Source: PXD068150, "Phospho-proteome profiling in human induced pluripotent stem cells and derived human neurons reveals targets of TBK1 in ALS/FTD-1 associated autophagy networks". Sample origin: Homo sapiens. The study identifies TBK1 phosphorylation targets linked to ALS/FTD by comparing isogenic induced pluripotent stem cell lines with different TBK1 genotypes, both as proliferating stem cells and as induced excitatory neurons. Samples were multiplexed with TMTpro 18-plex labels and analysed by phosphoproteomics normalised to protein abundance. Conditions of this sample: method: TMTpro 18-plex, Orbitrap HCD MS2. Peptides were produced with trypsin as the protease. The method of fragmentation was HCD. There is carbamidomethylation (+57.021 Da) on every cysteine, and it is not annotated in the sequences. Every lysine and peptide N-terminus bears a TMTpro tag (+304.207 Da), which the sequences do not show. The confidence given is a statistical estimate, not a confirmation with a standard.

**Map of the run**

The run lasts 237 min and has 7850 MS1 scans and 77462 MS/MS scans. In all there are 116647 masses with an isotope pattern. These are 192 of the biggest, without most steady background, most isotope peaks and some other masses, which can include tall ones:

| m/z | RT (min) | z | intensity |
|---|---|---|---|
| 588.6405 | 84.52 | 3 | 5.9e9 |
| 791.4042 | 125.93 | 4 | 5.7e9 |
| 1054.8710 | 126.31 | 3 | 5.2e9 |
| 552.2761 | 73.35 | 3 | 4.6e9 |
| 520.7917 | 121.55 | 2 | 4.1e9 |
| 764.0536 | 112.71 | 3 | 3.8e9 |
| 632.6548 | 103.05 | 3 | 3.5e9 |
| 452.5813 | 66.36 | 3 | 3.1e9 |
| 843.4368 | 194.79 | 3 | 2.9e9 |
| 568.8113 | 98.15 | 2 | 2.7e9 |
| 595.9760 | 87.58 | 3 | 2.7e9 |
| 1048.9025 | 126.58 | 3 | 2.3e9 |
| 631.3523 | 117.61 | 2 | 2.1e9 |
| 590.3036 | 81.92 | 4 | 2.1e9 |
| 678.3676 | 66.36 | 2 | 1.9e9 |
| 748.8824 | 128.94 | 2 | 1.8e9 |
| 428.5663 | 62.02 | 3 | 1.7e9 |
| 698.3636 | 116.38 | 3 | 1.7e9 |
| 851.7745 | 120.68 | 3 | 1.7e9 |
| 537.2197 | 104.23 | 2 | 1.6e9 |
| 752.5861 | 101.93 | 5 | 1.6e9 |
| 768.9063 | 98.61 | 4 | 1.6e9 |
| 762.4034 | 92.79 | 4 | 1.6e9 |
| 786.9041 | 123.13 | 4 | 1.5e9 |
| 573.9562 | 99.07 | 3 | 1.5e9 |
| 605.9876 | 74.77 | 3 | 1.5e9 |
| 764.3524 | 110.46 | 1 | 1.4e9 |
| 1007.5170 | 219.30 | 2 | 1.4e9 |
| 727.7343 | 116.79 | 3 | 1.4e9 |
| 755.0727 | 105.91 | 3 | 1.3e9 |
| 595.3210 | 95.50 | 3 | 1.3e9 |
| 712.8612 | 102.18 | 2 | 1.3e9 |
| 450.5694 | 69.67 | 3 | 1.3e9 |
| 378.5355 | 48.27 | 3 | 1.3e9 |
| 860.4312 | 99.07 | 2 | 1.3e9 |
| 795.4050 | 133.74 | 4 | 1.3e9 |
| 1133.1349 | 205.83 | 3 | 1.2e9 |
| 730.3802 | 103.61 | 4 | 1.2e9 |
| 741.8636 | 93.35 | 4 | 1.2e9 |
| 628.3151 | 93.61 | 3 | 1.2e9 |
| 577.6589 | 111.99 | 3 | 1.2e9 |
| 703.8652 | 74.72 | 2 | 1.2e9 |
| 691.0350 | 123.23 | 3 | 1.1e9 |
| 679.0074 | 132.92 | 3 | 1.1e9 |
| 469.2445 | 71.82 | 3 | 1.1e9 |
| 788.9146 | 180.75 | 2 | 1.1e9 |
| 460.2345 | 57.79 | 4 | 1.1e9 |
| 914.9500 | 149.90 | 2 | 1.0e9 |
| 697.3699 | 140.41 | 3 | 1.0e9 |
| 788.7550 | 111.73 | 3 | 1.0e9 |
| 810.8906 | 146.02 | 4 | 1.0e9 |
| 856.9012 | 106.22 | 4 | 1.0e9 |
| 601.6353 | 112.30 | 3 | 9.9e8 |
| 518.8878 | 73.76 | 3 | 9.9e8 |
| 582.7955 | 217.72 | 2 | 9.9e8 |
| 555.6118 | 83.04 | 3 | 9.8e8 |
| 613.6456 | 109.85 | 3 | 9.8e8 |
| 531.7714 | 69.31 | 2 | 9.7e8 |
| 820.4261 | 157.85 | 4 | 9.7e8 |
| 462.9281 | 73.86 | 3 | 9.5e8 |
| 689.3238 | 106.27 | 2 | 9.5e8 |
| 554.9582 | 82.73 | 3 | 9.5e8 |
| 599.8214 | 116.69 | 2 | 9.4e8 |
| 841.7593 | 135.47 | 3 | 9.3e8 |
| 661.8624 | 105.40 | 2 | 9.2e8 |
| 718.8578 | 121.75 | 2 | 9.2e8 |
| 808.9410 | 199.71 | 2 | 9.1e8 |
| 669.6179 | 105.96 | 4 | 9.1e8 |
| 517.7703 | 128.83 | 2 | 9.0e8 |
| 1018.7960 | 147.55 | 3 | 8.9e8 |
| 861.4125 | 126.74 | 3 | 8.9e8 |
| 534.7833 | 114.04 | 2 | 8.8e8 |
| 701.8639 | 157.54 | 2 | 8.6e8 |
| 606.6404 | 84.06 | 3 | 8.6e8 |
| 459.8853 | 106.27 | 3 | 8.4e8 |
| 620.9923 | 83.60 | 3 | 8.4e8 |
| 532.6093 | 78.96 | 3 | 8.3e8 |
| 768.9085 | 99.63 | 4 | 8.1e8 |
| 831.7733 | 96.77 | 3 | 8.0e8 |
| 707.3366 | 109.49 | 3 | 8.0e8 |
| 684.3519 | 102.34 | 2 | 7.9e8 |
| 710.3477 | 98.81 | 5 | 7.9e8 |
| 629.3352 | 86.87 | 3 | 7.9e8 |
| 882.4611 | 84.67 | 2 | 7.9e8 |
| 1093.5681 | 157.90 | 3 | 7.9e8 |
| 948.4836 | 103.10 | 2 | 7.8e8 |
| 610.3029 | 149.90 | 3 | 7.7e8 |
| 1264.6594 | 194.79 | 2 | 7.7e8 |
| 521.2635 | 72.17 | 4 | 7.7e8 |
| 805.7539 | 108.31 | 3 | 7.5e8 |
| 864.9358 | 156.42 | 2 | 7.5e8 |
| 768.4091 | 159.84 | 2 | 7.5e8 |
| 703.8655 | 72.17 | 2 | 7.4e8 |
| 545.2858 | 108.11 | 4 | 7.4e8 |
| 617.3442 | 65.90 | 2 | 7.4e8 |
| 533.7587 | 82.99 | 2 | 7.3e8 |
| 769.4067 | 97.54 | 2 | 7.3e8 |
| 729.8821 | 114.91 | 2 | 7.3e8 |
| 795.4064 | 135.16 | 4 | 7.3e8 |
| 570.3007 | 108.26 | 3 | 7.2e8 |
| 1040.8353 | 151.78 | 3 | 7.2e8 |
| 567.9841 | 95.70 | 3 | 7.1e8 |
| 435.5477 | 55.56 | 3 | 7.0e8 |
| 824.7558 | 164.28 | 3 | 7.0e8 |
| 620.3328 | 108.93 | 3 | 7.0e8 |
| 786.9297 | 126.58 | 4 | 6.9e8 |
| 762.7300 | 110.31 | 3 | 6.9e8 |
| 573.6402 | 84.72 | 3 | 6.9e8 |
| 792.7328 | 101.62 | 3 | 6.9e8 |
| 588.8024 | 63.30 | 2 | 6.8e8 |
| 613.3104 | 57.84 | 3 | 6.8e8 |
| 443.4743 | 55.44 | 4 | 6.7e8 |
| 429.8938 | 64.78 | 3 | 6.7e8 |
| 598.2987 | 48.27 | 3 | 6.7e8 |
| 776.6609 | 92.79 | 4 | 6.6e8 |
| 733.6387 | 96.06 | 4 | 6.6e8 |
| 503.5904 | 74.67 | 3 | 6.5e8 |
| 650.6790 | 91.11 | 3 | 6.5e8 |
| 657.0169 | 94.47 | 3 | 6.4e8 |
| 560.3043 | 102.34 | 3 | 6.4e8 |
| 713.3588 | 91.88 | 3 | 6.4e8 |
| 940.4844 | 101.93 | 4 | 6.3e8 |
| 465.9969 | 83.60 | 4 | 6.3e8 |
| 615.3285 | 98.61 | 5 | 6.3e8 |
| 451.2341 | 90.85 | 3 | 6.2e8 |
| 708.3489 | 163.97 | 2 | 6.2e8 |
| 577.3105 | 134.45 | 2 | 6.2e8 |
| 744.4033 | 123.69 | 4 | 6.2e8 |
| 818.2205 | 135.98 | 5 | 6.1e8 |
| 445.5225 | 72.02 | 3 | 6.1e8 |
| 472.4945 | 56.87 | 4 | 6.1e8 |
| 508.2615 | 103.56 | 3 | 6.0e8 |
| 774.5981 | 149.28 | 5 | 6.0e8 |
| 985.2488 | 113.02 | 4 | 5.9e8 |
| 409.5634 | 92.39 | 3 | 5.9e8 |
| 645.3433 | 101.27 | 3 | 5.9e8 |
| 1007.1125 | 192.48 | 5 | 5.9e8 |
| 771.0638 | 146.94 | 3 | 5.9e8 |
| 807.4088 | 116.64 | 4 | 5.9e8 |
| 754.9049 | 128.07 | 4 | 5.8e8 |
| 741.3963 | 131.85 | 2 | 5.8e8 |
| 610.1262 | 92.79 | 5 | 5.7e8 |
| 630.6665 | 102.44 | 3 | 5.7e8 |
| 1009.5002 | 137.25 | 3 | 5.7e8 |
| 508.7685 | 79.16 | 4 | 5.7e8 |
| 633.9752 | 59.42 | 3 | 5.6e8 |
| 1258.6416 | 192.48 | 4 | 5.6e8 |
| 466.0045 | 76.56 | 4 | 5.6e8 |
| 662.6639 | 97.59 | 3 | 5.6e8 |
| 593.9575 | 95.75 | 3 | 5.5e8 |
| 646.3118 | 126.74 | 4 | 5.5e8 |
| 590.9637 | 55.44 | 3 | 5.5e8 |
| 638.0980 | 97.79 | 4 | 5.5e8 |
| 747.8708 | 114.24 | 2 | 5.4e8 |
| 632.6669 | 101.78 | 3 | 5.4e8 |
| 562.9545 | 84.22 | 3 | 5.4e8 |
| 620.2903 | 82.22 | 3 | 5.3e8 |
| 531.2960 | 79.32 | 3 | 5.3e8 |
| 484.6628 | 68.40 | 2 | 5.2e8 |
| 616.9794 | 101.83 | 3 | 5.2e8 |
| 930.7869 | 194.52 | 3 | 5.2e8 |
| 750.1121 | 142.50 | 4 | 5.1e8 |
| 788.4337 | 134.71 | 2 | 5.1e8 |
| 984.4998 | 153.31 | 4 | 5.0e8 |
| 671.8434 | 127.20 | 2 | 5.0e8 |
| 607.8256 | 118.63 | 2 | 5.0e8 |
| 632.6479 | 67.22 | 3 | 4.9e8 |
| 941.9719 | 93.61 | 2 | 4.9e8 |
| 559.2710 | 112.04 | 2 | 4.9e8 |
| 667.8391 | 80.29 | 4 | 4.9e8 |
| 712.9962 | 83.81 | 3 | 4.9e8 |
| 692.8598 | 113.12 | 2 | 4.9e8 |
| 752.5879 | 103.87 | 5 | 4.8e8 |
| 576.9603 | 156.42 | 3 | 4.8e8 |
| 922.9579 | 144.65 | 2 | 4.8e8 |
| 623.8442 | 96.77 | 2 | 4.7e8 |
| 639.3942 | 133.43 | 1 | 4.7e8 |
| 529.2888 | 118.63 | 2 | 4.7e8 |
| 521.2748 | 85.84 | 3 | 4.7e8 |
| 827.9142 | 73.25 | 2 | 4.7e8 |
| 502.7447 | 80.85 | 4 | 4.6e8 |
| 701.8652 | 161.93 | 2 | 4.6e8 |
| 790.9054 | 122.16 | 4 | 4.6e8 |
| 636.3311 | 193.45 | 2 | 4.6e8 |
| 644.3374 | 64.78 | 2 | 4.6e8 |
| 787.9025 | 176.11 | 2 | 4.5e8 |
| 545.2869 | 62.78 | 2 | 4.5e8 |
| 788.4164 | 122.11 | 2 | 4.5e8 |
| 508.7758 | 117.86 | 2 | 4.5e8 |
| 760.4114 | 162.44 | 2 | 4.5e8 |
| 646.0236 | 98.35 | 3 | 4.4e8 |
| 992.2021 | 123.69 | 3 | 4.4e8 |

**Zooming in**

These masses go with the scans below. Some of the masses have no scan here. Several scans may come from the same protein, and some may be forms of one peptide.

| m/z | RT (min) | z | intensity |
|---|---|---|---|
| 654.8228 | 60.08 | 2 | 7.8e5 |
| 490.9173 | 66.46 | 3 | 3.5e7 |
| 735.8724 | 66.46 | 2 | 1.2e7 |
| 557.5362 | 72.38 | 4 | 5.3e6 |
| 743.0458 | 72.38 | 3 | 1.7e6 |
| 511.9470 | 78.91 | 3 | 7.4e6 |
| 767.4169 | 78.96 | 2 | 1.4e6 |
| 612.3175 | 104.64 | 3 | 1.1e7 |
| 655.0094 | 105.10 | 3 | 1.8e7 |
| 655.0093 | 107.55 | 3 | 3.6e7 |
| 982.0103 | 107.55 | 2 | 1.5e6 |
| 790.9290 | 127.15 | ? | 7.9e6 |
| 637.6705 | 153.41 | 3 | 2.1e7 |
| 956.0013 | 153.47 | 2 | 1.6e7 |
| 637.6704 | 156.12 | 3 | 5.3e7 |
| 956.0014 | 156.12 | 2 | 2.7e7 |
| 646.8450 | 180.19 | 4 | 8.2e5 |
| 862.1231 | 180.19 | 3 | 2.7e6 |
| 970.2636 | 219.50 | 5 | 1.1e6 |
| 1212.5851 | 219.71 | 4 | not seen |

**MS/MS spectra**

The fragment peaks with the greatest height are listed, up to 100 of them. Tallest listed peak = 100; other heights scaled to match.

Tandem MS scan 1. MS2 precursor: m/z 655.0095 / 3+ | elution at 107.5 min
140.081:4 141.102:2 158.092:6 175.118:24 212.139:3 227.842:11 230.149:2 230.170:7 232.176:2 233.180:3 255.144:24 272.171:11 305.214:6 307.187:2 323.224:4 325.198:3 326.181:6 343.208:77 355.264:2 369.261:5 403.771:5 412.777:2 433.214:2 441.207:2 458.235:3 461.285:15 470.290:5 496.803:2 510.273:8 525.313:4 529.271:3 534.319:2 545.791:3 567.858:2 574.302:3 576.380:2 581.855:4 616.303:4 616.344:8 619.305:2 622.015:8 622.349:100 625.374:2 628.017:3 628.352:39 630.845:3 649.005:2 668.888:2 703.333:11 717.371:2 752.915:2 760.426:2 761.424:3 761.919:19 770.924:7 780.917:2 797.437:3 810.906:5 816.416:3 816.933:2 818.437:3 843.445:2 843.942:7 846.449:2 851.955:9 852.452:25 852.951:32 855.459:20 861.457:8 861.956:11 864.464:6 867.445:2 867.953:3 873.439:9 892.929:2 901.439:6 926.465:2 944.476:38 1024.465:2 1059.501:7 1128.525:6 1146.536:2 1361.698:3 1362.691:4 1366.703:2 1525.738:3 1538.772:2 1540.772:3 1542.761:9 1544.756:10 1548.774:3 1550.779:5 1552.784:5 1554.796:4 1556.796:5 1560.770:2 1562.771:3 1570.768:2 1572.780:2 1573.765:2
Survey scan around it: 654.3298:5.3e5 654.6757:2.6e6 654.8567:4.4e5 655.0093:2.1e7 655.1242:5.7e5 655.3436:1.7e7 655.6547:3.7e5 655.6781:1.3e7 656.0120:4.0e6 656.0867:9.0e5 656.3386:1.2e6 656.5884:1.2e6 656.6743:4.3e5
Peaks accounted for: 175.118 is y1 +R, 272.171 is y2 +P, 343.208 is y3 +A, 458.235 is y4 +D, 529.271 is y5 +A, 616.303 is y6 +S, 703.333 is y7 +S, 816.416 is y8 +I, 873.439 is y9 +G, 944.476 is y10 +A, 1059.501 is y11 +D, 369.261 is b1 2+ +K, 510.273 is b3 2+ +S(+79.97)D, 545.791 is b4 2+ +A, 574.302 is b5 2+ +G, 630.845 is b6 2+ +I, 810.906 is b10 2+, 158.092 is y1-NH3, 255.144 is y2-NH3, 325.198 is y3-H2O, 326.181 is y3-NH3, 441.207 is y4-NH3, 926.465 is y10-H2O, 1128.525 is y12-H3PO4, 403.771 is b2-H3PO4 2+, 461.285 is b3-H3PO4 2+, 496.803 is b4-H3PO4 2+, 525.313 is b5-H3PO4 2+, 581.855 is b6-H3PO4 2+, 625.374 is b7-H3PO4 2+, 668.888 is b8-H3PO4 2+, 761.919 is b10-H3PO4 2+, 797.437 is b11-H3PO4 2+, 622.349 is prec-H3PO4 3+, 649.005 is prec-H2O 3+, 305.214 is whole tag
Candidates, best first: {"KS(+79.97)DAGISSADAPR": 0.99}
From: Leucine-rich repeat and immunoglobulin-like domain-containing nogo receptor-interacting protein 1 (LINGO1, Q96FE5)

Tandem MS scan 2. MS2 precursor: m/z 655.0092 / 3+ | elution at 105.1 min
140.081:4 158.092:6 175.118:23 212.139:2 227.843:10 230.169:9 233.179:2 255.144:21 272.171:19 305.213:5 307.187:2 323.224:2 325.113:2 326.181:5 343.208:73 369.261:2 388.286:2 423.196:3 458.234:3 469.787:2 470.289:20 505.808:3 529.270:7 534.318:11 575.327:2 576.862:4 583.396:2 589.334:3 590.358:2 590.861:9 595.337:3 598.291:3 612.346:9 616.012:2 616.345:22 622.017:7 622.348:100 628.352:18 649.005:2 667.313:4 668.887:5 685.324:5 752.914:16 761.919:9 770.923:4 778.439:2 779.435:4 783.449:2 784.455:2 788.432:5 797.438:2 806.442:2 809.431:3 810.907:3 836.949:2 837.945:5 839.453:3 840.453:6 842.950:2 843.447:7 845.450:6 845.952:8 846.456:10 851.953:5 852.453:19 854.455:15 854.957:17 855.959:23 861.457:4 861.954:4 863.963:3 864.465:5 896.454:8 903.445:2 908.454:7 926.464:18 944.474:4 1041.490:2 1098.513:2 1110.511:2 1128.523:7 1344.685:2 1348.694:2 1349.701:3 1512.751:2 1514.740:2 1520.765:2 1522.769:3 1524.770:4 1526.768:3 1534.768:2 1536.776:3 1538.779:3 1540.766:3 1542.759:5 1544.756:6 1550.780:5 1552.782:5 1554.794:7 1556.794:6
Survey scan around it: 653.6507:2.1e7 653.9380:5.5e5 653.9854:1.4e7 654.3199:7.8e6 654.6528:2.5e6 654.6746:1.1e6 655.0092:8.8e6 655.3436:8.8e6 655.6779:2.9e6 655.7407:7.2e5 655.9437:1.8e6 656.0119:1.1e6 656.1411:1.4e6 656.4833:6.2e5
The same precursor as scan 1, but 2 min earlier. A modification may sit on another residue here, which would move the fragments between the two sites. Recurring here: that scan's b1 2+, b10 2+, y1, y2, y3, y4 and y5.
Peaks accounted for: 175.118 is y1 +R, 272.171 is y2 +P, 343.208 is y3 +A, 458.234 is y4 +D, 529.270 is y5 +A, 369.261 is b1 2+ +K, 470.289 is b3 2+ +SD, 505.808 is b4 2+ +A, 534.318 is b5 2+ +G, 590.861 is b6 2+ +I, 810.907 is b10 2+, 158.092 is y1-NH3, 255.144 is y2-NH3, 326.181 is y3-NH3, 598.291 is y6-H3PO4, 685.324 is y7-H3PO4, 926.464 is y10-H3PO4, 1041.490 is y11-H3PO4, 1128.523 is y12-H3PO4, 668.887 is b8-H3PO4 2+, 761.919 is b10-H3PO4 2+, 797.438 is b11-H3PO4 2+, 622.348 is prec-H3PO4 3+, 649.005 is prec-H2O 3+, 305.213 is whole tag
Candidates, best first: {"KSDAGISS(+79.97)ADAPR": 0.80, "KSDAGIS(+79.97)SADAPR": 0.15}
These differ only in where the modification sits.
From: Leucine-rich repeat and immunoglobulin-like domain-containing nogo receptor-interacting protein 1 (LINGO1, Q96FE5)

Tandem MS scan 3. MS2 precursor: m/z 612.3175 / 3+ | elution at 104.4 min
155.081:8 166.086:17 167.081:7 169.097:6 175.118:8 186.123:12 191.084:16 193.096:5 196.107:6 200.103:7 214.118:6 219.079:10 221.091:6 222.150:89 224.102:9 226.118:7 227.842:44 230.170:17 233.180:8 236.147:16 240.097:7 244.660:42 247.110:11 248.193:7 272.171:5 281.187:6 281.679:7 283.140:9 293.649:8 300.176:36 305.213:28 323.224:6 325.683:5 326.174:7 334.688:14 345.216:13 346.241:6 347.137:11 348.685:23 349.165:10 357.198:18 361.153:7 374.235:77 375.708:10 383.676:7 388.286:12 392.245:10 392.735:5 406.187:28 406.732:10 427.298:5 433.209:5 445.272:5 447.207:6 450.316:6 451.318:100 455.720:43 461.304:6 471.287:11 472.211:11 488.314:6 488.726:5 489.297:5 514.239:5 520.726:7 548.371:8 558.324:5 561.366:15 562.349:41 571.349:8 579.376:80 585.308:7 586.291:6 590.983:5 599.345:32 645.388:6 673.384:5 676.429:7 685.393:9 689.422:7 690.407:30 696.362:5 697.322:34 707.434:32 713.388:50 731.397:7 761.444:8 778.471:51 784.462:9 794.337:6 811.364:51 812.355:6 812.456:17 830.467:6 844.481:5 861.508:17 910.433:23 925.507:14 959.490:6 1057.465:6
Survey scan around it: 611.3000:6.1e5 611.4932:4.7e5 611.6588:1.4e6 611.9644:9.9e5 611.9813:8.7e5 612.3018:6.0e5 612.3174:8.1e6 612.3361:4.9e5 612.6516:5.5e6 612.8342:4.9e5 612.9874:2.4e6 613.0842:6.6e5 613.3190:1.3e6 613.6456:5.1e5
Peaks accounted for: 451.318 is y1 +K, 579.376 is y2 +Q, 707.434 is y3 +Q, 778.471 is y4 +A, 925.507 is y5 +M(+15.99), 472.211 is b1 +S(+79.97), 697.322 is b3 +PQ, 811.364 is b4 +N, 910.433 is b5 +V, 1057.465 is b6 +M(+15.99), 561.366 is y2-H2O, 562.349 is y2-NH3, 281.679 is y2-NH3 2+, 689.422 is y3-H2O, 690.407 is y3-NH3, 761.444 is y4-NH3, 861.508 is y5-CH4SO, 471.287 is b2-H3PO4, 599.345 is b3-H3PO4, 713.388 is b4-H3PO4, 794.337 is b4-NH3, 812.456 is b5-H3PO4, 959.490 is b6-H3PO4, 590.983 is prec-CH4SO 3+, 347.137 is internal M(+15.99)AQ, 361.153 is internal NVM(+15.99), 305.213 is whole tag
Candidates, best first: {"S(+79.97)PQNVM(+15.99)AQQK": 0.99}
From: UPF0606 protein KIAA1549L (KIAA1549L, Q6ZVL6)

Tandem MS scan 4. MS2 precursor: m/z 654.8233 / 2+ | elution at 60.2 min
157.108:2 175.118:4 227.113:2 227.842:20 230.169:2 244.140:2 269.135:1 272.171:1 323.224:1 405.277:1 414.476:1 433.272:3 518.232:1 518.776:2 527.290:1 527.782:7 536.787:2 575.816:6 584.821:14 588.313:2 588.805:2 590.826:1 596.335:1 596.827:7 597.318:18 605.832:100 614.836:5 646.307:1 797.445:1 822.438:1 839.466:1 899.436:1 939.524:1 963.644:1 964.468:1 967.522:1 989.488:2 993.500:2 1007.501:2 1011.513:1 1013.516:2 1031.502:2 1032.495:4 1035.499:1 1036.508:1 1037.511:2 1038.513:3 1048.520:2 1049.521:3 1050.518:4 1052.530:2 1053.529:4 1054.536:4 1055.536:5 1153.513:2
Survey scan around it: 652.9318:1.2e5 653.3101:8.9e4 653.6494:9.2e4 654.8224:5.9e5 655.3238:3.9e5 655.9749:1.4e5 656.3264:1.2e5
Peaks accounted for: 175.118 is y1 +R, 433.272 is b1 +Q, 596.335 is b2 +Y, 839.466 is b4 +SR, 967.522 is b5 +Q, 157.108 is y1-H2O, 244.140 is y2-H3PO4, 822.438 is b4-NH3, 518.776 is b6-H3PO4 2+, 405.277 is a1, 939.524 is a5, 605.832 is prec-H3PO4 2+, 646.307 is prec-NH3 2+
Candidates, best first: {"QYSRQS(+79.97)R": 0.75, "other": 0.25}
From: CLK4-associating serine/arginine rich protein (CLASRP, Q8N2M8), if the peptide is right

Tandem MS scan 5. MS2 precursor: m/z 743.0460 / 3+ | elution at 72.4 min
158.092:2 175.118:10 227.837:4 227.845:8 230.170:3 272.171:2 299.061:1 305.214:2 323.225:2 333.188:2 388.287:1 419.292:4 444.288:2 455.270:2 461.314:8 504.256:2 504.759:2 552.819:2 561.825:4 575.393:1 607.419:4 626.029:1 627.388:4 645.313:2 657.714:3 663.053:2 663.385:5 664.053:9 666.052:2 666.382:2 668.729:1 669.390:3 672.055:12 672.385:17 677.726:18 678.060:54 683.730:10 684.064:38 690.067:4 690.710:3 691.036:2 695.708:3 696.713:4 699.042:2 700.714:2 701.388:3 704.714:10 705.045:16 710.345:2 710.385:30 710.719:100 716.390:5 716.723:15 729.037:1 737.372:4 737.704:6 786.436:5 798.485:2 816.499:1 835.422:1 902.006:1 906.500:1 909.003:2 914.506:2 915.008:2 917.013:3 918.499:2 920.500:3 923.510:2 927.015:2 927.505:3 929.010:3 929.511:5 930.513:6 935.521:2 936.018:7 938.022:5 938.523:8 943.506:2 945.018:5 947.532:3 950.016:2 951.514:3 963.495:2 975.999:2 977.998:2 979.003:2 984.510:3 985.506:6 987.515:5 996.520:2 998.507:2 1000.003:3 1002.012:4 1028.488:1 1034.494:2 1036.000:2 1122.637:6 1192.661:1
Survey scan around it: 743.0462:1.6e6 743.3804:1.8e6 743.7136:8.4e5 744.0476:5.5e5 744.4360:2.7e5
Peaks accounted for: 175.118 is y1 +R, 607.419 is y2 +K, 1122.637 is y7, 561.825 is y7 2+, 461.314 is b1 +R, 158.092 is y1-NH3, 552.819 is y7-H2O 2+, 627.388 is b3-H3PO4, 504.256 is b6-H3PO4 2+, 710.385 is prec-H3PO4 3+, 737.372 is prec-NH3 3+, 305.214 is whole tag, 504.759 is b6-H3PO4 2+ M+1, 737.704 is prec-NH3 3+ M+1
Candidates, best first: {"RPS(+79.97)GRS(+79.97)PTSTEKR": 0.90}
From: Pleckstrin homology domain-containing family G member 3 (PLEKHG3, A1L390)

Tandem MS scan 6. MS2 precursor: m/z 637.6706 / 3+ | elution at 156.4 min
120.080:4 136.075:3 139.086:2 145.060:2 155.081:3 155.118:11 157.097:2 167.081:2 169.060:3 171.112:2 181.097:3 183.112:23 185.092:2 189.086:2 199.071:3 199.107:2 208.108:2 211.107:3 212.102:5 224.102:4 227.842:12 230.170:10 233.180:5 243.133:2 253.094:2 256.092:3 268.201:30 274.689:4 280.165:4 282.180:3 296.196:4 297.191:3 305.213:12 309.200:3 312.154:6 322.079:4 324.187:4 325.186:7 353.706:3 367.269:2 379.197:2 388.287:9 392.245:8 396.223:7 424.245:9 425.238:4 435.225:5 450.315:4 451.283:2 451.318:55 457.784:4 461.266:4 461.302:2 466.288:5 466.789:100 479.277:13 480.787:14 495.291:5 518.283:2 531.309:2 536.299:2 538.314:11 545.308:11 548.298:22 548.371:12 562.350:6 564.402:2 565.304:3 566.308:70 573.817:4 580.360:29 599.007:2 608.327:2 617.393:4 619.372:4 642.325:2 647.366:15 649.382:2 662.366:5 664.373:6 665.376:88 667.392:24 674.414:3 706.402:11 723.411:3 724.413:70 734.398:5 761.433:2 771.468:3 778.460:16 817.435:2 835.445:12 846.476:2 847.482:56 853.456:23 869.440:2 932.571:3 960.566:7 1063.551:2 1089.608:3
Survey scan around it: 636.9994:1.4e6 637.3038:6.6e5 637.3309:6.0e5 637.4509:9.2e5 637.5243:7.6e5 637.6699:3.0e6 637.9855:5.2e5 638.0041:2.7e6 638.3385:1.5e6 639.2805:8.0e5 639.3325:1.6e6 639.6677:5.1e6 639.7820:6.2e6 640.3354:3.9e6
Peaks accounted for: 451.318 is y1 +K, 580.360 is y2 +E, 667.392 is y3 +S, 724.413 is y4 +G, 853.456 is y5 +E, 392.245 is b1 +S, 479.277 is b2 +S, 566.308 is b3 +S, 665.376 is b4 +V, 778.460 is b5 +L, 562.350 is y2-H2O, 649.382 is y3-H2O, 706.402 is y4-H2O, 353.706 is y4-H2O 2+, 835.445 is y5-H2O, 518.283 is y7-H3PO4 2+, 461.266 is b2-H2O, 548.298 is b3-H2O, 647.366 is b4-H2O, 847.482 is b6-H3PO4, 960.566 is b7-H3PO4, 1089.608 is b8-H3PO4, 451.283 is a2, 538.314 is a3, 145.060 is internal GS, 243.133 is internal LE, 305.213 is whole tag
Candidates, best first: {"SSSVLS(+79.97)LEGSEK": 0.99}
From: Pleckstrin homology domain-containing family G member 3 (PLEKHG3, A1L390)

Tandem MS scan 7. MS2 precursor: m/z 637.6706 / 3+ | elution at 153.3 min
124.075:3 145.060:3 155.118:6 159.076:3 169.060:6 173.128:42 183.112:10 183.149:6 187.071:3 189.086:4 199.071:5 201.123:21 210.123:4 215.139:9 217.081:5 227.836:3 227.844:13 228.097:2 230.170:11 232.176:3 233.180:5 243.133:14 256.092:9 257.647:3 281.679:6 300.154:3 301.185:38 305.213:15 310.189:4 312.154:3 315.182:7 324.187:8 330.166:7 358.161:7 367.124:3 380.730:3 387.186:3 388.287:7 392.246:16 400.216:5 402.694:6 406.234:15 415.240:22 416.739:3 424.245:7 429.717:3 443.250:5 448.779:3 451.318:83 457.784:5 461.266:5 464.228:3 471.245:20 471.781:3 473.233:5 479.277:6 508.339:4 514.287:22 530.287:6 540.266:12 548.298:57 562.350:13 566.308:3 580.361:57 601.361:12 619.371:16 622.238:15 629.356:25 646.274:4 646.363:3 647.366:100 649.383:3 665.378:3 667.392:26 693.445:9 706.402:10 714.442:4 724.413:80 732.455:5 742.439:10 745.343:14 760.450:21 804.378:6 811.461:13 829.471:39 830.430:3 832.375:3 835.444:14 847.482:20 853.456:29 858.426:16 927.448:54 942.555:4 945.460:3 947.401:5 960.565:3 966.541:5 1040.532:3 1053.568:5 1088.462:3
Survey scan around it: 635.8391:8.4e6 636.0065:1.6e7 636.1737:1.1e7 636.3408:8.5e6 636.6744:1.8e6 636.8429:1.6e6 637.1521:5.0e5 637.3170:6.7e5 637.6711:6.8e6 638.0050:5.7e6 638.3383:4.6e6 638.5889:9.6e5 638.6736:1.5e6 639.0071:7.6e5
Same precursor as scan 6, but 3 min earlier. A modification may sit on another residue here, which would move the fragments between the two sites. The peaks in common include that scan's b1, b2, y1, y2, y3, y4 and y5.
Peaks accounted for: 451.318 is y1 +K, 580.361 is y2 +E, 667.392 is y3 +S, 724.413 is y4 +G, 853.456 is y5 +E, 966.541 is y6 +L, 1053.568 is y7 +S, 392.246 is b1 +S, 479.277 is b2 +S, 646.274 is b3 +S(+79.97), 745.343 is b4 +V, 858.426 is b5 +L, 945.460 is b6 +S, 562.350 is y2-H2O, 281.679 is y2-H2O 2+, 649.383 is y3-H2O, 706.402 is y4-H2O, 835.444 is y5-H2O, 461.266 is b2-H2O, 548.298 is b3-H3PO4, 647.366 is b4-H3PO4, 760.450 is b5-H3PO4, 847.482 is b6-H3PO4, 927.448 is b6-H2O, 960.565 is b7-H3PO4, 1040.532 is b7-H2O, 830.430 is a5, 145.060 is internal GS, 159.076 is internal EG-CO, 169.060 is internal EG-H2O, 173.128 is internal LS-CO, 183.112 is internal LS-H2O, 187.071 is internal EG, 189.086 is internal SE-CO, 199.071 is internal SE-H2O, 201.123 is internal LS, 215.139 is internal LE-CO, 217.081 is internal SE, 243.133 is internal LE, 300.154 is internal LEG, 312.154 is internal SLE-H2O, 330.166 is internal SLE, 387.186 is internal SLEG, 443.250 is internal LSLE, 305.213 is whole tag
Candidates, best first: {"SSS(+79.97)VLSLEGSEK": 0.95}
From: Pleckstrin homology domain-containing family G member 3 (PLEKHG3, A1L390)

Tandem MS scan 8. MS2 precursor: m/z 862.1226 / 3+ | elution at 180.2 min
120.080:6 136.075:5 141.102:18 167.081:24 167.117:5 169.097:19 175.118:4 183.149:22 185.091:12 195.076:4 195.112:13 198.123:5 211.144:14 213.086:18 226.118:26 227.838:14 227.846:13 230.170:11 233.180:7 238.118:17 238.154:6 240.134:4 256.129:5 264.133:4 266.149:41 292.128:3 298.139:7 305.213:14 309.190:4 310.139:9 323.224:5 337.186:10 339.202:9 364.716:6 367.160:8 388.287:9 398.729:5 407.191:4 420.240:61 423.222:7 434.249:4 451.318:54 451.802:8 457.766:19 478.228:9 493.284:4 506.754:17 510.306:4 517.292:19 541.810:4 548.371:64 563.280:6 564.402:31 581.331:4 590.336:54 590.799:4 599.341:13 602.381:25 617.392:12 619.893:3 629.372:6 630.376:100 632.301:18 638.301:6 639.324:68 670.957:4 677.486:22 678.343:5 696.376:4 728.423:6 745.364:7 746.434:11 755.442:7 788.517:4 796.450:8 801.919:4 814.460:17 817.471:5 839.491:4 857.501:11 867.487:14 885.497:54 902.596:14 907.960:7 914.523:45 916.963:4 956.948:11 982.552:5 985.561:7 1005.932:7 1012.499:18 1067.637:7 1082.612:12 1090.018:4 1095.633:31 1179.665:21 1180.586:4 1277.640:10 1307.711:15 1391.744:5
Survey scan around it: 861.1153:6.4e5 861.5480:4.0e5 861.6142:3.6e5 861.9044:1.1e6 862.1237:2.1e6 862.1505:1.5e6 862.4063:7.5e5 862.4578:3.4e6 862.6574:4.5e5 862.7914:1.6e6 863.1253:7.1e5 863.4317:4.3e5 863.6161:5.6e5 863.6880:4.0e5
Peaks accounted for: 451.318 is y1 +K, 548.371 is y2 +P, 1012.499 is y6, 506.754 is y6 2+, 1180.586 is y8 +PA, 590.799 is y8 2+, 1277.640 is y9 +P, 639.324 is y9 2+, 745.364 is y11 2+ +PD, 420.240 is b1 +D, 517.292 is b2 +P, 630.376 is b3 +L, 814.460 is b5 +PS, 885.497 is b6 +A, 982.552 is b7 +P, 1095.633 is b8 +L, 1307.711 is b10 +PD, 617.392 is y3-H3PO4, 746.434 is y4-H3PO4, 817.471 is y5-H3PO4, 914.523 is y6-H3PO4, 457.766 is y6-H3PO4 2+, 985.561 is y7-H3PO4, 493.284 is y7-H3PO4 2+, 1082.612 is y8-H3PO4, 541.810 is y8-H3PO4 2+, 1179.665 is y9-H3PO4, 590.336 is y9-H3PO4 2+, 1391.744 is y11-H3PO4, 696.376 is y11-H3PO4 2+, 796.450 is b5-H2O, 867.487 is b6-H2O, 602.381 is a3, 857.501 is a6, 1067.637 is a8, 141.102 is internal AP-CO, 167.081 is internal PS-H2O, 167.117 is internal PP-CO, 169.097 is internal AP, 183.149 is internal PL-CO, 185.091 is internal PS, 195.112 is internal PP, 211.144 is internal PL, 213.086 is internal PD, 238.118 is internal PSA-H2O, 240.134 is internal APA, 256.129 is internal PSA, 266.149 is internal PPA, 298.139 is internal PAE, 310.139 is internal PDP, 337.186 is internal PAPA, 407.191 is internal PDPP, 423.222 is internal PLPD, 478.228 is internal PDPPA, 563.280 is internal PPAPAE, 305.213 is whole tag
Candidates, best first: {"DPLPSAPLPDPPAPAES(+79.97)PK": 0.99}
From: Centromere protein V-like protein 3 (CENPVL3, A0A0U1RRI6)

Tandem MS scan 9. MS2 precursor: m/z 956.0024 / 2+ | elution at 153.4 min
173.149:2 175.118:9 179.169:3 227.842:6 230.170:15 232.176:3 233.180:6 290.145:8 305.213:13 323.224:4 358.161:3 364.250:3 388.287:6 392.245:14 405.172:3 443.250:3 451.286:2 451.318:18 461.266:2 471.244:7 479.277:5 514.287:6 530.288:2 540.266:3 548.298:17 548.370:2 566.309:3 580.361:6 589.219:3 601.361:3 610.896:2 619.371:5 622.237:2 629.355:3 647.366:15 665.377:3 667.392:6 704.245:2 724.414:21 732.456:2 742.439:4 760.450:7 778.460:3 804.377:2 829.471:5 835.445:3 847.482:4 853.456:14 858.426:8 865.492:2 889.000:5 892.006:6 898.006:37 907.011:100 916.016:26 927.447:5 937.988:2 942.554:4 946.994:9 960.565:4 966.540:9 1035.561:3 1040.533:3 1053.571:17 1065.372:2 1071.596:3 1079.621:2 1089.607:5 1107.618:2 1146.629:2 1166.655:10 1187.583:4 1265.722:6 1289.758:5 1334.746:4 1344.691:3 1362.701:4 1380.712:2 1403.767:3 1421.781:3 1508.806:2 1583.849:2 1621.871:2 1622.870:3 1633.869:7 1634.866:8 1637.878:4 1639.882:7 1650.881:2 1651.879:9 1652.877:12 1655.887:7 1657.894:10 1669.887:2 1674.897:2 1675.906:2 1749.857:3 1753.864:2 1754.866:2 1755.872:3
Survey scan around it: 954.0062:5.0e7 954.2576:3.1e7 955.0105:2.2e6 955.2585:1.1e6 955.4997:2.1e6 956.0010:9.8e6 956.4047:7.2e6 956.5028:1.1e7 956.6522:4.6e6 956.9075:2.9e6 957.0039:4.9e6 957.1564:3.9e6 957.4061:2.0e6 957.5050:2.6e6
The same neutral mass as scan 6, at another charge, but 3 min earlier. A modification may sit on another residue here, which would move the fragments between the two sites. The peaks in common include that scan's b1, b2, y1, y2, y3, y4 and y5.
Peaks accounted for: 451.318 is y1 +K, 580.361 is y2 +E, 667.392 is y3 +S, 724.414 is y4 +G, 853.456 is y5 +E, 966.540 is y6 +L, 1053.571 is y7 +S, 1166.655 is y8 +L, 1265.722 is y9 +V, 392.245 is b1 +S, 479.277 is b2 +S, 858.426 is b5 +S(+79.97)VL, 1187.583 is b8 +SLE, 835.445 is y5-H2O, 1035.561 is y7-H2O, 1334.746 is y10-H3PO4, 1421.781 is y11-H3PO4, 461.266 is b2-H2O, 548.298 is b3-H3PO4, 647.366 is b4-H3PO4, 760.450 is b5-H3PO4, 847.482 is b6-H3PO4, 927.447 is b6-H2O, 960.565 is b7-H3PO4, 1040.533 is b7-H2O, 1089.607 is b8-H3PO4, 1146.629 is b9-H3PO4, 1362.701 is b11-H3PO4, 364.250 is a1, 451.286 is a2, 907.011 is prec-H3PO4 2+, 946.994 is prec-H2O 2+, 443.250 is internal LSLE, 305.213 is whole tag
Candidates, best first: {"SSS(+79.97)VLSLEGSEK": 0.99}
From: Pleckstrin homology domain-containing family G member 3 (PLEKHG3, A1L390)

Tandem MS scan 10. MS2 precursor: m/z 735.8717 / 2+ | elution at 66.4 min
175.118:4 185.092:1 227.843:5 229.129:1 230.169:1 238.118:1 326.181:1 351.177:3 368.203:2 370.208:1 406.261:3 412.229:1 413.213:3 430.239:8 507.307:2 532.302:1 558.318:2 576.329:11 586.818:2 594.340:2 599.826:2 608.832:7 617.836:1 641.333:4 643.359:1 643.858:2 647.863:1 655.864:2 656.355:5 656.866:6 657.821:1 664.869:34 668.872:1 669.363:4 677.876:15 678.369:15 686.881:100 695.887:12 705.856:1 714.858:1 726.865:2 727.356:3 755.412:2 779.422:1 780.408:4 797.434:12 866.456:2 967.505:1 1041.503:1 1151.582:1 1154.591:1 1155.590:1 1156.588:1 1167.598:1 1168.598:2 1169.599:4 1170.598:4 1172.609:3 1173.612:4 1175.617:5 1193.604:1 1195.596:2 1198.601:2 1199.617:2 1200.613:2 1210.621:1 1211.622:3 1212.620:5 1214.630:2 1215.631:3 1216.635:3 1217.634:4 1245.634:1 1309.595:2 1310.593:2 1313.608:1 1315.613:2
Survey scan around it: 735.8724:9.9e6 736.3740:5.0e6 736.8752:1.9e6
Peaks accounted for: 175.118 is y1 +R, 430.239 is y4 +PSA, 643.359 is y6 +GR, 797.434 is y8 +PG, 406.261 is b1 +T, 507.307 is b2 +T, 1041.503 is b7, 229.129 is y2-NH3, 412.229 is y4-H2O, 413.213 is y4-NH3, 779.422 is y8-H2O, 780.408 is y8-NH3, 866.456 is y9-H3PO4, 967.505 is y10-H3PO4, 576.329 is b3-H3PO4, 599.826 is b10-H3PO4 2+, 686.881 is prec-H3PO4 2+, 726.865 is prec-H2O 2+, 727.356 is prec-NH3 2+, 185.092 is internal PS, 368.203 is internal PGGR
Candidates, best first: {"TTS(+79.97)PGGRPSAR": 0.99}
From: Pleckstrin homology domain-containing family G member 3 (PLEKHG3, A1L390)

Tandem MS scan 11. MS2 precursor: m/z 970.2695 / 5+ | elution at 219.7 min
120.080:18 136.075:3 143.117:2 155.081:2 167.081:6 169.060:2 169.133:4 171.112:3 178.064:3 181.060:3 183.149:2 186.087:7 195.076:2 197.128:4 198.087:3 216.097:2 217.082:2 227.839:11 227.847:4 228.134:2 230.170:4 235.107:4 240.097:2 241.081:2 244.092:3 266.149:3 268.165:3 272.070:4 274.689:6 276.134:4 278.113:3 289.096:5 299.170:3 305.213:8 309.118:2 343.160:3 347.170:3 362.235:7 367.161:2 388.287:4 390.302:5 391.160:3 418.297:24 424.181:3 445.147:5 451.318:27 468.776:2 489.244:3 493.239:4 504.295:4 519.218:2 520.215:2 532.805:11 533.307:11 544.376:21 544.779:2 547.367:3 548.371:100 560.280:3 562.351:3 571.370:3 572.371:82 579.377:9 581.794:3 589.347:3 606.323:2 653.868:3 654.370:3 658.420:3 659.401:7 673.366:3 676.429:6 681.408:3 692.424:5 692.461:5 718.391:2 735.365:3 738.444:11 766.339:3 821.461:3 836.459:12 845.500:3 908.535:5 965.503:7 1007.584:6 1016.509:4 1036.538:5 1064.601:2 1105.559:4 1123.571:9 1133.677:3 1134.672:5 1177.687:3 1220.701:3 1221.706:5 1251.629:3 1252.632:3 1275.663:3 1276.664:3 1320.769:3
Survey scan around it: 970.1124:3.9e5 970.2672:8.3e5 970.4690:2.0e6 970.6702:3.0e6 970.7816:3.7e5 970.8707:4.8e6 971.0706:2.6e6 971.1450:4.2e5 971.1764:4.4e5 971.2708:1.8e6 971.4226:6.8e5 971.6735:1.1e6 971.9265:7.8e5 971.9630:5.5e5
Peaks accounted for: 451.318 is y1 +K, 548.371 is y2 +P, 274.689 is y2 2+, 676.429 is y3 +Q, 836.459 is y4 +C, 965.503 is y5 +E, 1036.538 is y6 +A, 1123.571 is y7 +S, 1251.629 is y8 +Q, 362.235 is b1 +G, 572.371 is b3 +PL, 1105.559 is b8, 1275.663 is b10 +GL, 658.420 is y3-H2O, 659.401 is y3-NH3, 738.444 is b5-H3PO4, 1016.509 is b7-H2O, 1007.584 is b8-H3PO4, 1064.601 is b9-H3PO4, 1177.687 is b10-H3PO4, 544.376 is a3, 143.117 is internal GL-CO, 155.081 is internal GP, 169.133 is internal PV-CO, 171.112 is internal GL, 186.087 is internal GQ, 197.128 is internal PV, 198.087 is internal QS-H2O, 216.097 is internal QS, 217.082 is internal ES, 228.134 is internal QV, 244.092 is internal QD, 268.165 is internal PVA, 276.134 is internal FQ, 289.096 is internal CQ, 299.170 is internal LGQ, 343.160 is internal VQD, 391.160 is internal QDF, 519.218 is internal QDFQ, 120.080 is imm(F), 305.213 is whole tag, 1252.632 is y8 M+1, 1276.664 is b10 M+1
Candidates, best first: {"GPLPS(+79.97)PTAGLEESSGQGPSS(+79.97)PVALLGQVQDFQQSAECQPK": 0.55, "GPLPS(+79.97)PTAGLEESSGQGPS(+79.97)SPVALLGQVQDFQQSAECQPK": 0.10, "GPLPS(+79.97)PTAGLEESS(+79.97)GQGPSSPVALLGQVQDFQQSAECQPK": 0.10, "GPLPS(+79.97)PTAGLEES(+79.97)SGQGPSSPVALLGQVQDFQQSAECQPK": 0.10}
These differ only in where the modification sits.
From: Pleckstrin homology domain-containing family G member 3 (PLEKHG3, A1L390)

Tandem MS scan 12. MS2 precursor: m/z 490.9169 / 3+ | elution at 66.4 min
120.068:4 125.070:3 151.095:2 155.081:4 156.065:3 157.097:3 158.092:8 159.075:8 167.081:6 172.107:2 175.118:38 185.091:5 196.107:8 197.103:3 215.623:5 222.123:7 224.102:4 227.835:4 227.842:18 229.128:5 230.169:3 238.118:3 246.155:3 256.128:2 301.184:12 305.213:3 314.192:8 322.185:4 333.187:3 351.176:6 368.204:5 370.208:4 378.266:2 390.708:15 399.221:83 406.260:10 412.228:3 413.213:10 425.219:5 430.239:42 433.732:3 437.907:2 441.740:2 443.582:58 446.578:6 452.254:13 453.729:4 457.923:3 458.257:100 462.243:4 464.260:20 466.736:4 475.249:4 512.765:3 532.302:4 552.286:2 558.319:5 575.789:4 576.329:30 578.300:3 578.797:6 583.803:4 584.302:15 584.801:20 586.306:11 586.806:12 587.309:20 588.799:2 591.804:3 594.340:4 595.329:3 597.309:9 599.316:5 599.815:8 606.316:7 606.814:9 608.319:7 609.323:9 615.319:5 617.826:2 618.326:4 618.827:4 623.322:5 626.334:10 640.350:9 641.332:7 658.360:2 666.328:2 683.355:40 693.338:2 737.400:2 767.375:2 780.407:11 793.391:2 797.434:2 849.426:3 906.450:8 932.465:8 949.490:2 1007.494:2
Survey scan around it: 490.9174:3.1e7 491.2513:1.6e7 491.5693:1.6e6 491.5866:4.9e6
The same neutral mass as scan 10, in a different charge state and at about the same time. Shared peaks include scan 10's b1, y1, y4 and y8.
Peaks accounted for: 175.118 is y1 +R, 246.155 is y2 +A, 333.187 is y3 +S, 430.239 is y4 +P, 215.623 is y4 2+, 322.185 is y6 2+ +GR, 797.434 is y8 +PG, 399.221 is y8 2+, 406.260 is b1 +T, 158.092 is y1-NH3, 229.128 is y2-NH3, 412.228 is y4-H2O, 413.213 is y4-NH3, 626.334 is y6-NH3, 683.355 is y7-NH3, 780.407 is y8-NH3, 390.708 is y8-NH3 2+, 433.732 is y9-H3PO4 2+, 576.329 is b3-H3PO4, 378.266 is a1, 458.257 is prec-H3PO4 3+, 155.081 is internal PG, 157.097 is internal PS-CO, 159.075 is internal SA, 167.081 is internal PS-H2O, 185.091 is internal PS, 238.118 is internal PSA-H2O, 256.128 is internal PSA, 368.204 is internal PGGR, 552.286 is internal PGGRPS, 305.213 is whole tag
Candidates, best first: {"TTS(+79.97)PGGRPSAR": 0.95}
From: Pleckstrin homology domain-containing family G member 3 (PLEKHG3, A1L390)

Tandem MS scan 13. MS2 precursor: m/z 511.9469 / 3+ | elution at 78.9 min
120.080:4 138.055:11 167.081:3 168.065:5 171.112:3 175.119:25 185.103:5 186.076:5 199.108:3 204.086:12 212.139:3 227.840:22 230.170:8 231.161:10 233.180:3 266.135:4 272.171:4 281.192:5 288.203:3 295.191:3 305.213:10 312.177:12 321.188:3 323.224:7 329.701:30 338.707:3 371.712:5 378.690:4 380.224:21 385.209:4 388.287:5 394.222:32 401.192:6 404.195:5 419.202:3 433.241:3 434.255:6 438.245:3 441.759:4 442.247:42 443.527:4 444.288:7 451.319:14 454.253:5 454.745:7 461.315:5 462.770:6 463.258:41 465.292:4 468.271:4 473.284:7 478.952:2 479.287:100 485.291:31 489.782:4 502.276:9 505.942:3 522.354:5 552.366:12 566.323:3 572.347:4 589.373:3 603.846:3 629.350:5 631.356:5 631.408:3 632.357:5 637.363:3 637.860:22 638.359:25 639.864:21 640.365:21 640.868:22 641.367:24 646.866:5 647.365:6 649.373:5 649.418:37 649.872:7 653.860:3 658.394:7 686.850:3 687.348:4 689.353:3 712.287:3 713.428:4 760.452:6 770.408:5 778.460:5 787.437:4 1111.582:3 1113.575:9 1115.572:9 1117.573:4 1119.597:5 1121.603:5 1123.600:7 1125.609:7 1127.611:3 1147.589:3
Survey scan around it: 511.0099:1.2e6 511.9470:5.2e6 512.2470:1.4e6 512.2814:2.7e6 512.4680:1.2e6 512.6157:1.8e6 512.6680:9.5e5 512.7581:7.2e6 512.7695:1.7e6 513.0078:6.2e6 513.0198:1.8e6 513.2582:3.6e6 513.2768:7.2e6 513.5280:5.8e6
Peaks accounted for: 451.319 is y1 +K, 552.366 is y2 +T, 649.418 is y3 +P, 778.460 is y4 +E, 461.315 is b1 +R, 231.161 is b1 2+, 589.373 is b2 +Q, 295.191 is b2 2+, 378.690 is b3 2+ +S(+79.97), 631.408 is y3-H2O, 760.452 is y4-H2O, 572.347 is b2-NH3, 658.394 is b3-H3PO4, 329.701 is b3-H3PO4 2+, 787.437 is b4-H3PO4, 394.222 is b4-H3PO4 2+, 479.287 is prec-H3PO4 3+, 505.942 is prec-H2O 3+, 305.213 is whole tag
Candidates, best first: {"RQS(+79.97)EPTK": 0.99}
From: Pleckstrin homology domain-containing family G member 3 (PLEKHG3, A1L390)

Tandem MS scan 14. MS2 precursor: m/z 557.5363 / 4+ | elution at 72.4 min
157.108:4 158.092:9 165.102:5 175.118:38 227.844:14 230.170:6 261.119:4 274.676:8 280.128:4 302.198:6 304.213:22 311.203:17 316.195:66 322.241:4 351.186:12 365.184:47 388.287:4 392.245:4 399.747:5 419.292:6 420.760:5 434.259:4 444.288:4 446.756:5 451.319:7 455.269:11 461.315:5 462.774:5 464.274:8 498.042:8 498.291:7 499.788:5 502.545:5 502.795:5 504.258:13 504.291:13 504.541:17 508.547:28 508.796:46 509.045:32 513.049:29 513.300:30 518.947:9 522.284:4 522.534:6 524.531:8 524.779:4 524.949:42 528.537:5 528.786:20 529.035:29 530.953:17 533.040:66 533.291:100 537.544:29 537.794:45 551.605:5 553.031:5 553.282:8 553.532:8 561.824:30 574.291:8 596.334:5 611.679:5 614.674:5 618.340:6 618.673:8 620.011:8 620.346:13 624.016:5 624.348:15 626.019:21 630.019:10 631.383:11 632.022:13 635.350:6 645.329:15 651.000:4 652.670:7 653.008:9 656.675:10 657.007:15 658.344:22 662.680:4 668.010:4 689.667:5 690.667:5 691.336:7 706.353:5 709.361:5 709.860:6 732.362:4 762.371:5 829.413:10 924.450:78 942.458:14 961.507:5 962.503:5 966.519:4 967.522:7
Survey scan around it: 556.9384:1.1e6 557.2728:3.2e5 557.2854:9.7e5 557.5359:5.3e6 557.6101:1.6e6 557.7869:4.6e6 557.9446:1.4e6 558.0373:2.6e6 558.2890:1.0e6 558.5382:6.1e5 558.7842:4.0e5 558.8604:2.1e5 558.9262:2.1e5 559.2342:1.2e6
Same neutral mass as scan 5, in a different charge state and at about the same time. The peaks in common include scan 5's b1, y1 and y7 2+.
Peaks accounted for: 175.118 is y1 +R, 304.213 is y2 2+ +K, 462.774 is y5 2+ +STE, 513.300 is y6 2+ +T, 561.824 is y7 2+ +P, 645.329 is y8 2+ +S(+79.97), 461.315 is b1 +R, 157.108 is y1-H2O, 158.092 is y1-NH3, 504.291 is y6-H2O 2+, 596.334 is y8-H3PO4 2+, 420.760 is b5-H3PO4 2+, 504.258 is b6-H3PO4 2+, 533.040 is prec-H3PO4 4+, 553.031 is prec-H2O 4+, 553.282 is prec-NH3 4+, 533.291 is prec-H3PO4 4+ M+1, 553.532 is prec-NH3 4+ M+1
Candidates, best first: {"RPS(+79.97)GRS(+79.97)PTSTEKR": 0.90}
From: Pleckstrin homology domain-containing family G member 3 (PLEKHG3, A1L390)

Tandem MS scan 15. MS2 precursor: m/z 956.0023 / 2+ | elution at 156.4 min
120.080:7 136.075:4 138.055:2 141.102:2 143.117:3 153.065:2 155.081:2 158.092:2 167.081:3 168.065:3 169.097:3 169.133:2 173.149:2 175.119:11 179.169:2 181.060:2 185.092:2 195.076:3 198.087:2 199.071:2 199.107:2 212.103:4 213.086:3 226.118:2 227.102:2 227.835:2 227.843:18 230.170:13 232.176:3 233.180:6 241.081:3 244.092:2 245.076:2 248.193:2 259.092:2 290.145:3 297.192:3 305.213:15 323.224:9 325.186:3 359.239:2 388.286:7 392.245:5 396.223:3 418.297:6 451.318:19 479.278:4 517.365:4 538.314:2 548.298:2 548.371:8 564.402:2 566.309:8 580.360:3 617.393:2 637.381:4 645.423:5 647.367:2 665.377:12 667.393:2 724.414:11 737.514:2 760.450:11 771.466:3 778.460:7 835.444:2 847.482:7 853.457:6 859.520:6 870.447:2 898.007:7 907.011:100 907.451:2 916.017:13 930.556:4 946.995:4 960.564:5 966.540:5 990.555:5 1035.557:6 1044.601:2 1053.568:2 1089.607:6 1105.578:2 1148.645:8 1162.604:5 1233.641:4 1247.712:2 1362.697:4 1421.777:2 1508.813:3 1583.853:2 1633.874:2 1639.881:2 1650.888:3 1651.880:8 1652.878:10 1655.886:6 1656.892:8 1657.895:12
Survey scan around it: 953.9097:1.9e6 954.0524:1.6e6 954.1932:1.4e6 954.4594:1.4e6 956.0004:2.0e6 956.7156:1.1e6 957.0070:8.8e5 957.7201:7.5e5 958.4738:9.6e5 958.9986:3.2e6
Same neutral mass as scan 6, in a different charge state and at about the same time. The peaks in common include that scan's b3, b4, b5, y1, y2, y3, y4 and y5.
Peaks accounted for: 451.318 is y1 +K, 580.360 is y2 +E, 667.393 is y3 +S, 724.414 is y4 +G, 853.457 is y5 +E, 966.540 is y6 +L, 392.245 is b1 +S, 479.278 is b2 +S, 566.309 is b3 +S, 665.377 is b4 +V, 778.460 is b5 +L, 835.444 is y5-H2O, 1035.557 is y7-H3PO4, 1148.645 is y8-H3PO4, 1247.712 is y9-H3PO4, 1421.777 is y11-H3PO4, 548.298 is b3-H2O, 647.367 is b4-H2O, 760.450 is b5-H2O, 847.482 is b6-H3PO4, 960.564 is b7-H3PO4, 1089.607 is b8-H3PO4, 1362.697 is b11-H3PO4, 538.314 is a3, 637.381 is a4, 907.011 is prec-H3PO4 2+, 946.995 is prec-H2O 2+, 305.213 is whole tag
Candidates, best first: {"SSSVLS(+79.97)LEGSEK": 0.99}
From: Pleckstrin homology domain-containing family G member 3 (PLEKHG3, A1L390)

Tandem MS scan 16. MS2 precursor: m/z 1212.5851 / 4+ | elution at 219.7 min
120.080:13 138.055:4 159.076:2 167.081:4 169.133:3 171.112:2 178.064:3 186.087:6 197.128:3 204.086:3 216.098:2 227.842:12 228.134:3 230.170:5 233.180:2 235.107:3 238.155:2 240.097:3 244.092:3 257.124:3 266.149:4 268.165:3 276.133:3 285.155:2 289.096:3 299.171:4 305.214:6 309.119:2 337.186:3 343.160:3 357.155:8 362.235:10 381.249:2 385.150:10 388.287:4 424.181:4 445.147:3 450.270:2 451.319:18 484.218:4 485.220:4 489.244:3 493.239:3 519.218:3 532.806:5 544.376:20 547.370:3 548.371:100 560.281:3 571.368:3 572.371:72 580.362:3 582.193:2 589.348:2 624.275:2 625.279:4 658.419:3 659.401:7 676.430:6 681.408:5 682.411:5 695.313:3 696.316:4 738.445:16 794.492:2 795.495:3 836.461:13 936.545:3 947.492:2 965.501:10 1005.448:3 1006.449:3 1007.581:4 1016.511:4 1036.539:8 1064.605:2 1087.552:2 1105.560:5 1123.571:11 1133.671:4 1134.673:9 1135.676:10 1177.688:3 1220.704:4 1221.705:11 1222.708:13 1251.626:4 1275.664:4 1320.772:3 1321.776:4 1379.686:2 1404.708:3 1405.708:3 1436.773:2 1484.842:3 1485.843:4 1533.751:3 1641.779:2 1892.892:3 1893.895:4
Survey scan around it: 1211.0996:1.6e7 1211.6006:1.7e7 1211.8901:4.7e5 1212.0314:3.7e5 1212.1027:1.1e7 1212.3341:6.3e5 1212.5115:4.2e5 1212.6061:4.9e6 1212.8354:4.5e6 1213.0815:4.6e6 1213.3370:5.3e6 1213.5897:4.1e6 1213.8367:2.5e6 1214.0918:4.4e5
Peaks accounted for: 451.319 is y1 +K, 548.371 is y2 +P, 676.430 is y3 +Q, 836.461 is y4 +C, 965.501 is y5 +E, 1036.539 is y6 +A, 1123.571 is y7 +S, 1251.626 is y8 +Q, 1379.686 is y9 +Q, 1641.779 is y11 +DF, 362.235 is b1 +G, 572.371 is b3 +PL, 1105.560 is b8, 1275.664 is b10 +GL, 1404.708 is b11 +E, 1533.751 is b12 +E, 1892.892 is b16, 658.419 is y3-H2O, 659.401 is y3-NH3, 947.492 is y5-H2O, 738.445 is b5-H3PO4, 936.545 is b7-H3PO4, 1016.511 is b7-H2O, 1007.581 is b8-H3PO4, 1087.552 is b8-H2O, 1064.605 is b9-H3PO4, 1177.688 is b10-H3PO4, 544.376 is a3, 159.076 is internal SA, 169.133 is internal PV-CO, 171.112 is internal GL, 186.087 is internal GQ, 197.128 is internal PV, 216.098 is internal QS, 228.134 is internal QV, 244.092 is internal QD, 257.124 is internal QQ, 268.165 is internal PVA, 276.133 is internal FQ, 285.155 is internal GQV, 289.096 is internal CQ, 299.171 is internal LGQ, 343.160 is internal VQD, 381.249 is internal PVAL, 519.218 is internal QDFQ, 120.080 is imm(F), 305.214 is whole tag, 1405.708 is b11 M+1, 1893.895 is b16 M+1
Candidates, best first: {"GPLPS(+79.97)PTAGLEESSGQGPSS(+79.97)PVALLGQVQDFQQSAECQPK": 0.70, "GPLPS(+79.97)PTAGLEESSGQGPS(+79.97)SPVALLGQVQDFQQSAECQPK": 0.15, "GPLPS(+79.97)PTAGLEES(+79.97)SGQGPSSPVALLGQVQDFQQSAECQPK": 0.05, "GPLPS(+79.97)PTAGLEESS(+79.97)GQGPSSPVALLGQVQDFQQSAECQPK": 0.05}
These differ only in where the modification sits.
From: Pleckstrin homology domain-containing family G member 3 (PLEKHG3, A1L390)

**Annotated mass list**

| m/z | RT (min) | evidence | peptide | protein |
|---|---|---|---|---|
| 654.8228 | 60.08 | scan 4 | QYSRQS(+79.97)R (uncertain) | CLASRP, if the peptide is right |
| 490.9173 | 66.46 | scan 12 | TTS(+79.97)PGGRPSAR | PLEKHG3 |
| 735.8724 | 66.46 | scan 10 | TTS(+79.97)PGGRPSAR | PLEKHG3 |
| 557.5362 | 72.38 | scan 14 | RPS(+79.97)GRS(+79.97)PTSTEKR | PLEKHG3 |
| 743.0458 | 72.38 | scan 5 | RPS(+79.97)GRS(+79.97)PTSTEKR | PLEKHG3 |
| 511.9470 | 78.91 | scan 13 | RQS(+79.97)EPTK | PLEKHG3 |
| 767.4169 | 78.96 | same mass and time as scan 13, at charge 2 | RQS(+79.97)EPTK | PLEKHG3 |
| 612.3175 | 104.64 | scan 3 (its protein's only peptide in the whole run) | S(+79.97)PQNVM(+15.99)AQQK | KIAA1549L (rests on one peptide) |
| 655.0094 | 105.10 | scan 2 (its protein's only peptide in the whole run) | KSDAGISS(+79.97)ADAPR (site uncertain) | LINGO1 (rests on one peptide) |
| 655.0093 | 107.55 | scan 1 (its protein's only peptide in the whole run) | KS(+79.97)DAGISSADAPR | LINGO1 (rests on one peptide) |
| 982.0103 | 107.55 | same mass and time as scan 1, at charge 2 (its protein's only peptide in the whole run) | KS(+79.97)DAGISSADAPR | LINGO1 (rests on one peptide) |
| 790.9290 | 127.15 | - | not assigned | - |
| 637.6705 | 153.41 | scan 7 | SSS(+79.97)VLSLEGSEK | PLEKHG3 |
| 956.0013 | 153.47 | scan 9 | SSS(+79.97)VLSLEGSEK | PLEKHG3 |
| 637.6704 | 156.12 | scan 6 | SSSVLS(+79.97)LEGSEK | PLEKHG3 |
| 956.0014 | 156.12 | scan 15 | SSSVLS(+79.97)LEGSEK | PLEKHG3 |
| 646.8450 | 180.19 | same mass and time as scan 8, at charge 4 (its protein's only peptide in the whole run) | DPLPSAPLPDPPAPAES(+79.97)PK | CENPVL3 (rests on one peptide) |
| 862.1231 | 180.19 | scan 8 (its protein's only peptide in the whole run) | DPLPSAPLPDPPAPAES(+79.97)PK | CENPVL3 (rests on one peptide) |
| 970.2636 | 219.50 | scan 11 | GPLPS(+79.97)PTAGLEESSGQGPSS(+79.97)PVALLGQVQDFQQSAECQPK (site uncertain) | PLEKHG3 |
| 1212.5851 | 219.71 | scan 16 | GPLPS(+79.97)PTAGLEESSGQGPSS(+79.97)PVALLGQVQDFQQSAECQPK (site uncertain) | PLEKHG3 |

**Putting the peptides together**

- Scans 5, 6, 7, 9, 10, 11, 12, 13, 14, 15 and 16: 5 peptides of Pleckstrin homology domain-containing family G member 3 (PLEKHG3, A1L390). These scans cover residues 446-452, 483-495, 638-649, 1026-1036 and 1150-1189 of its 1219 residues.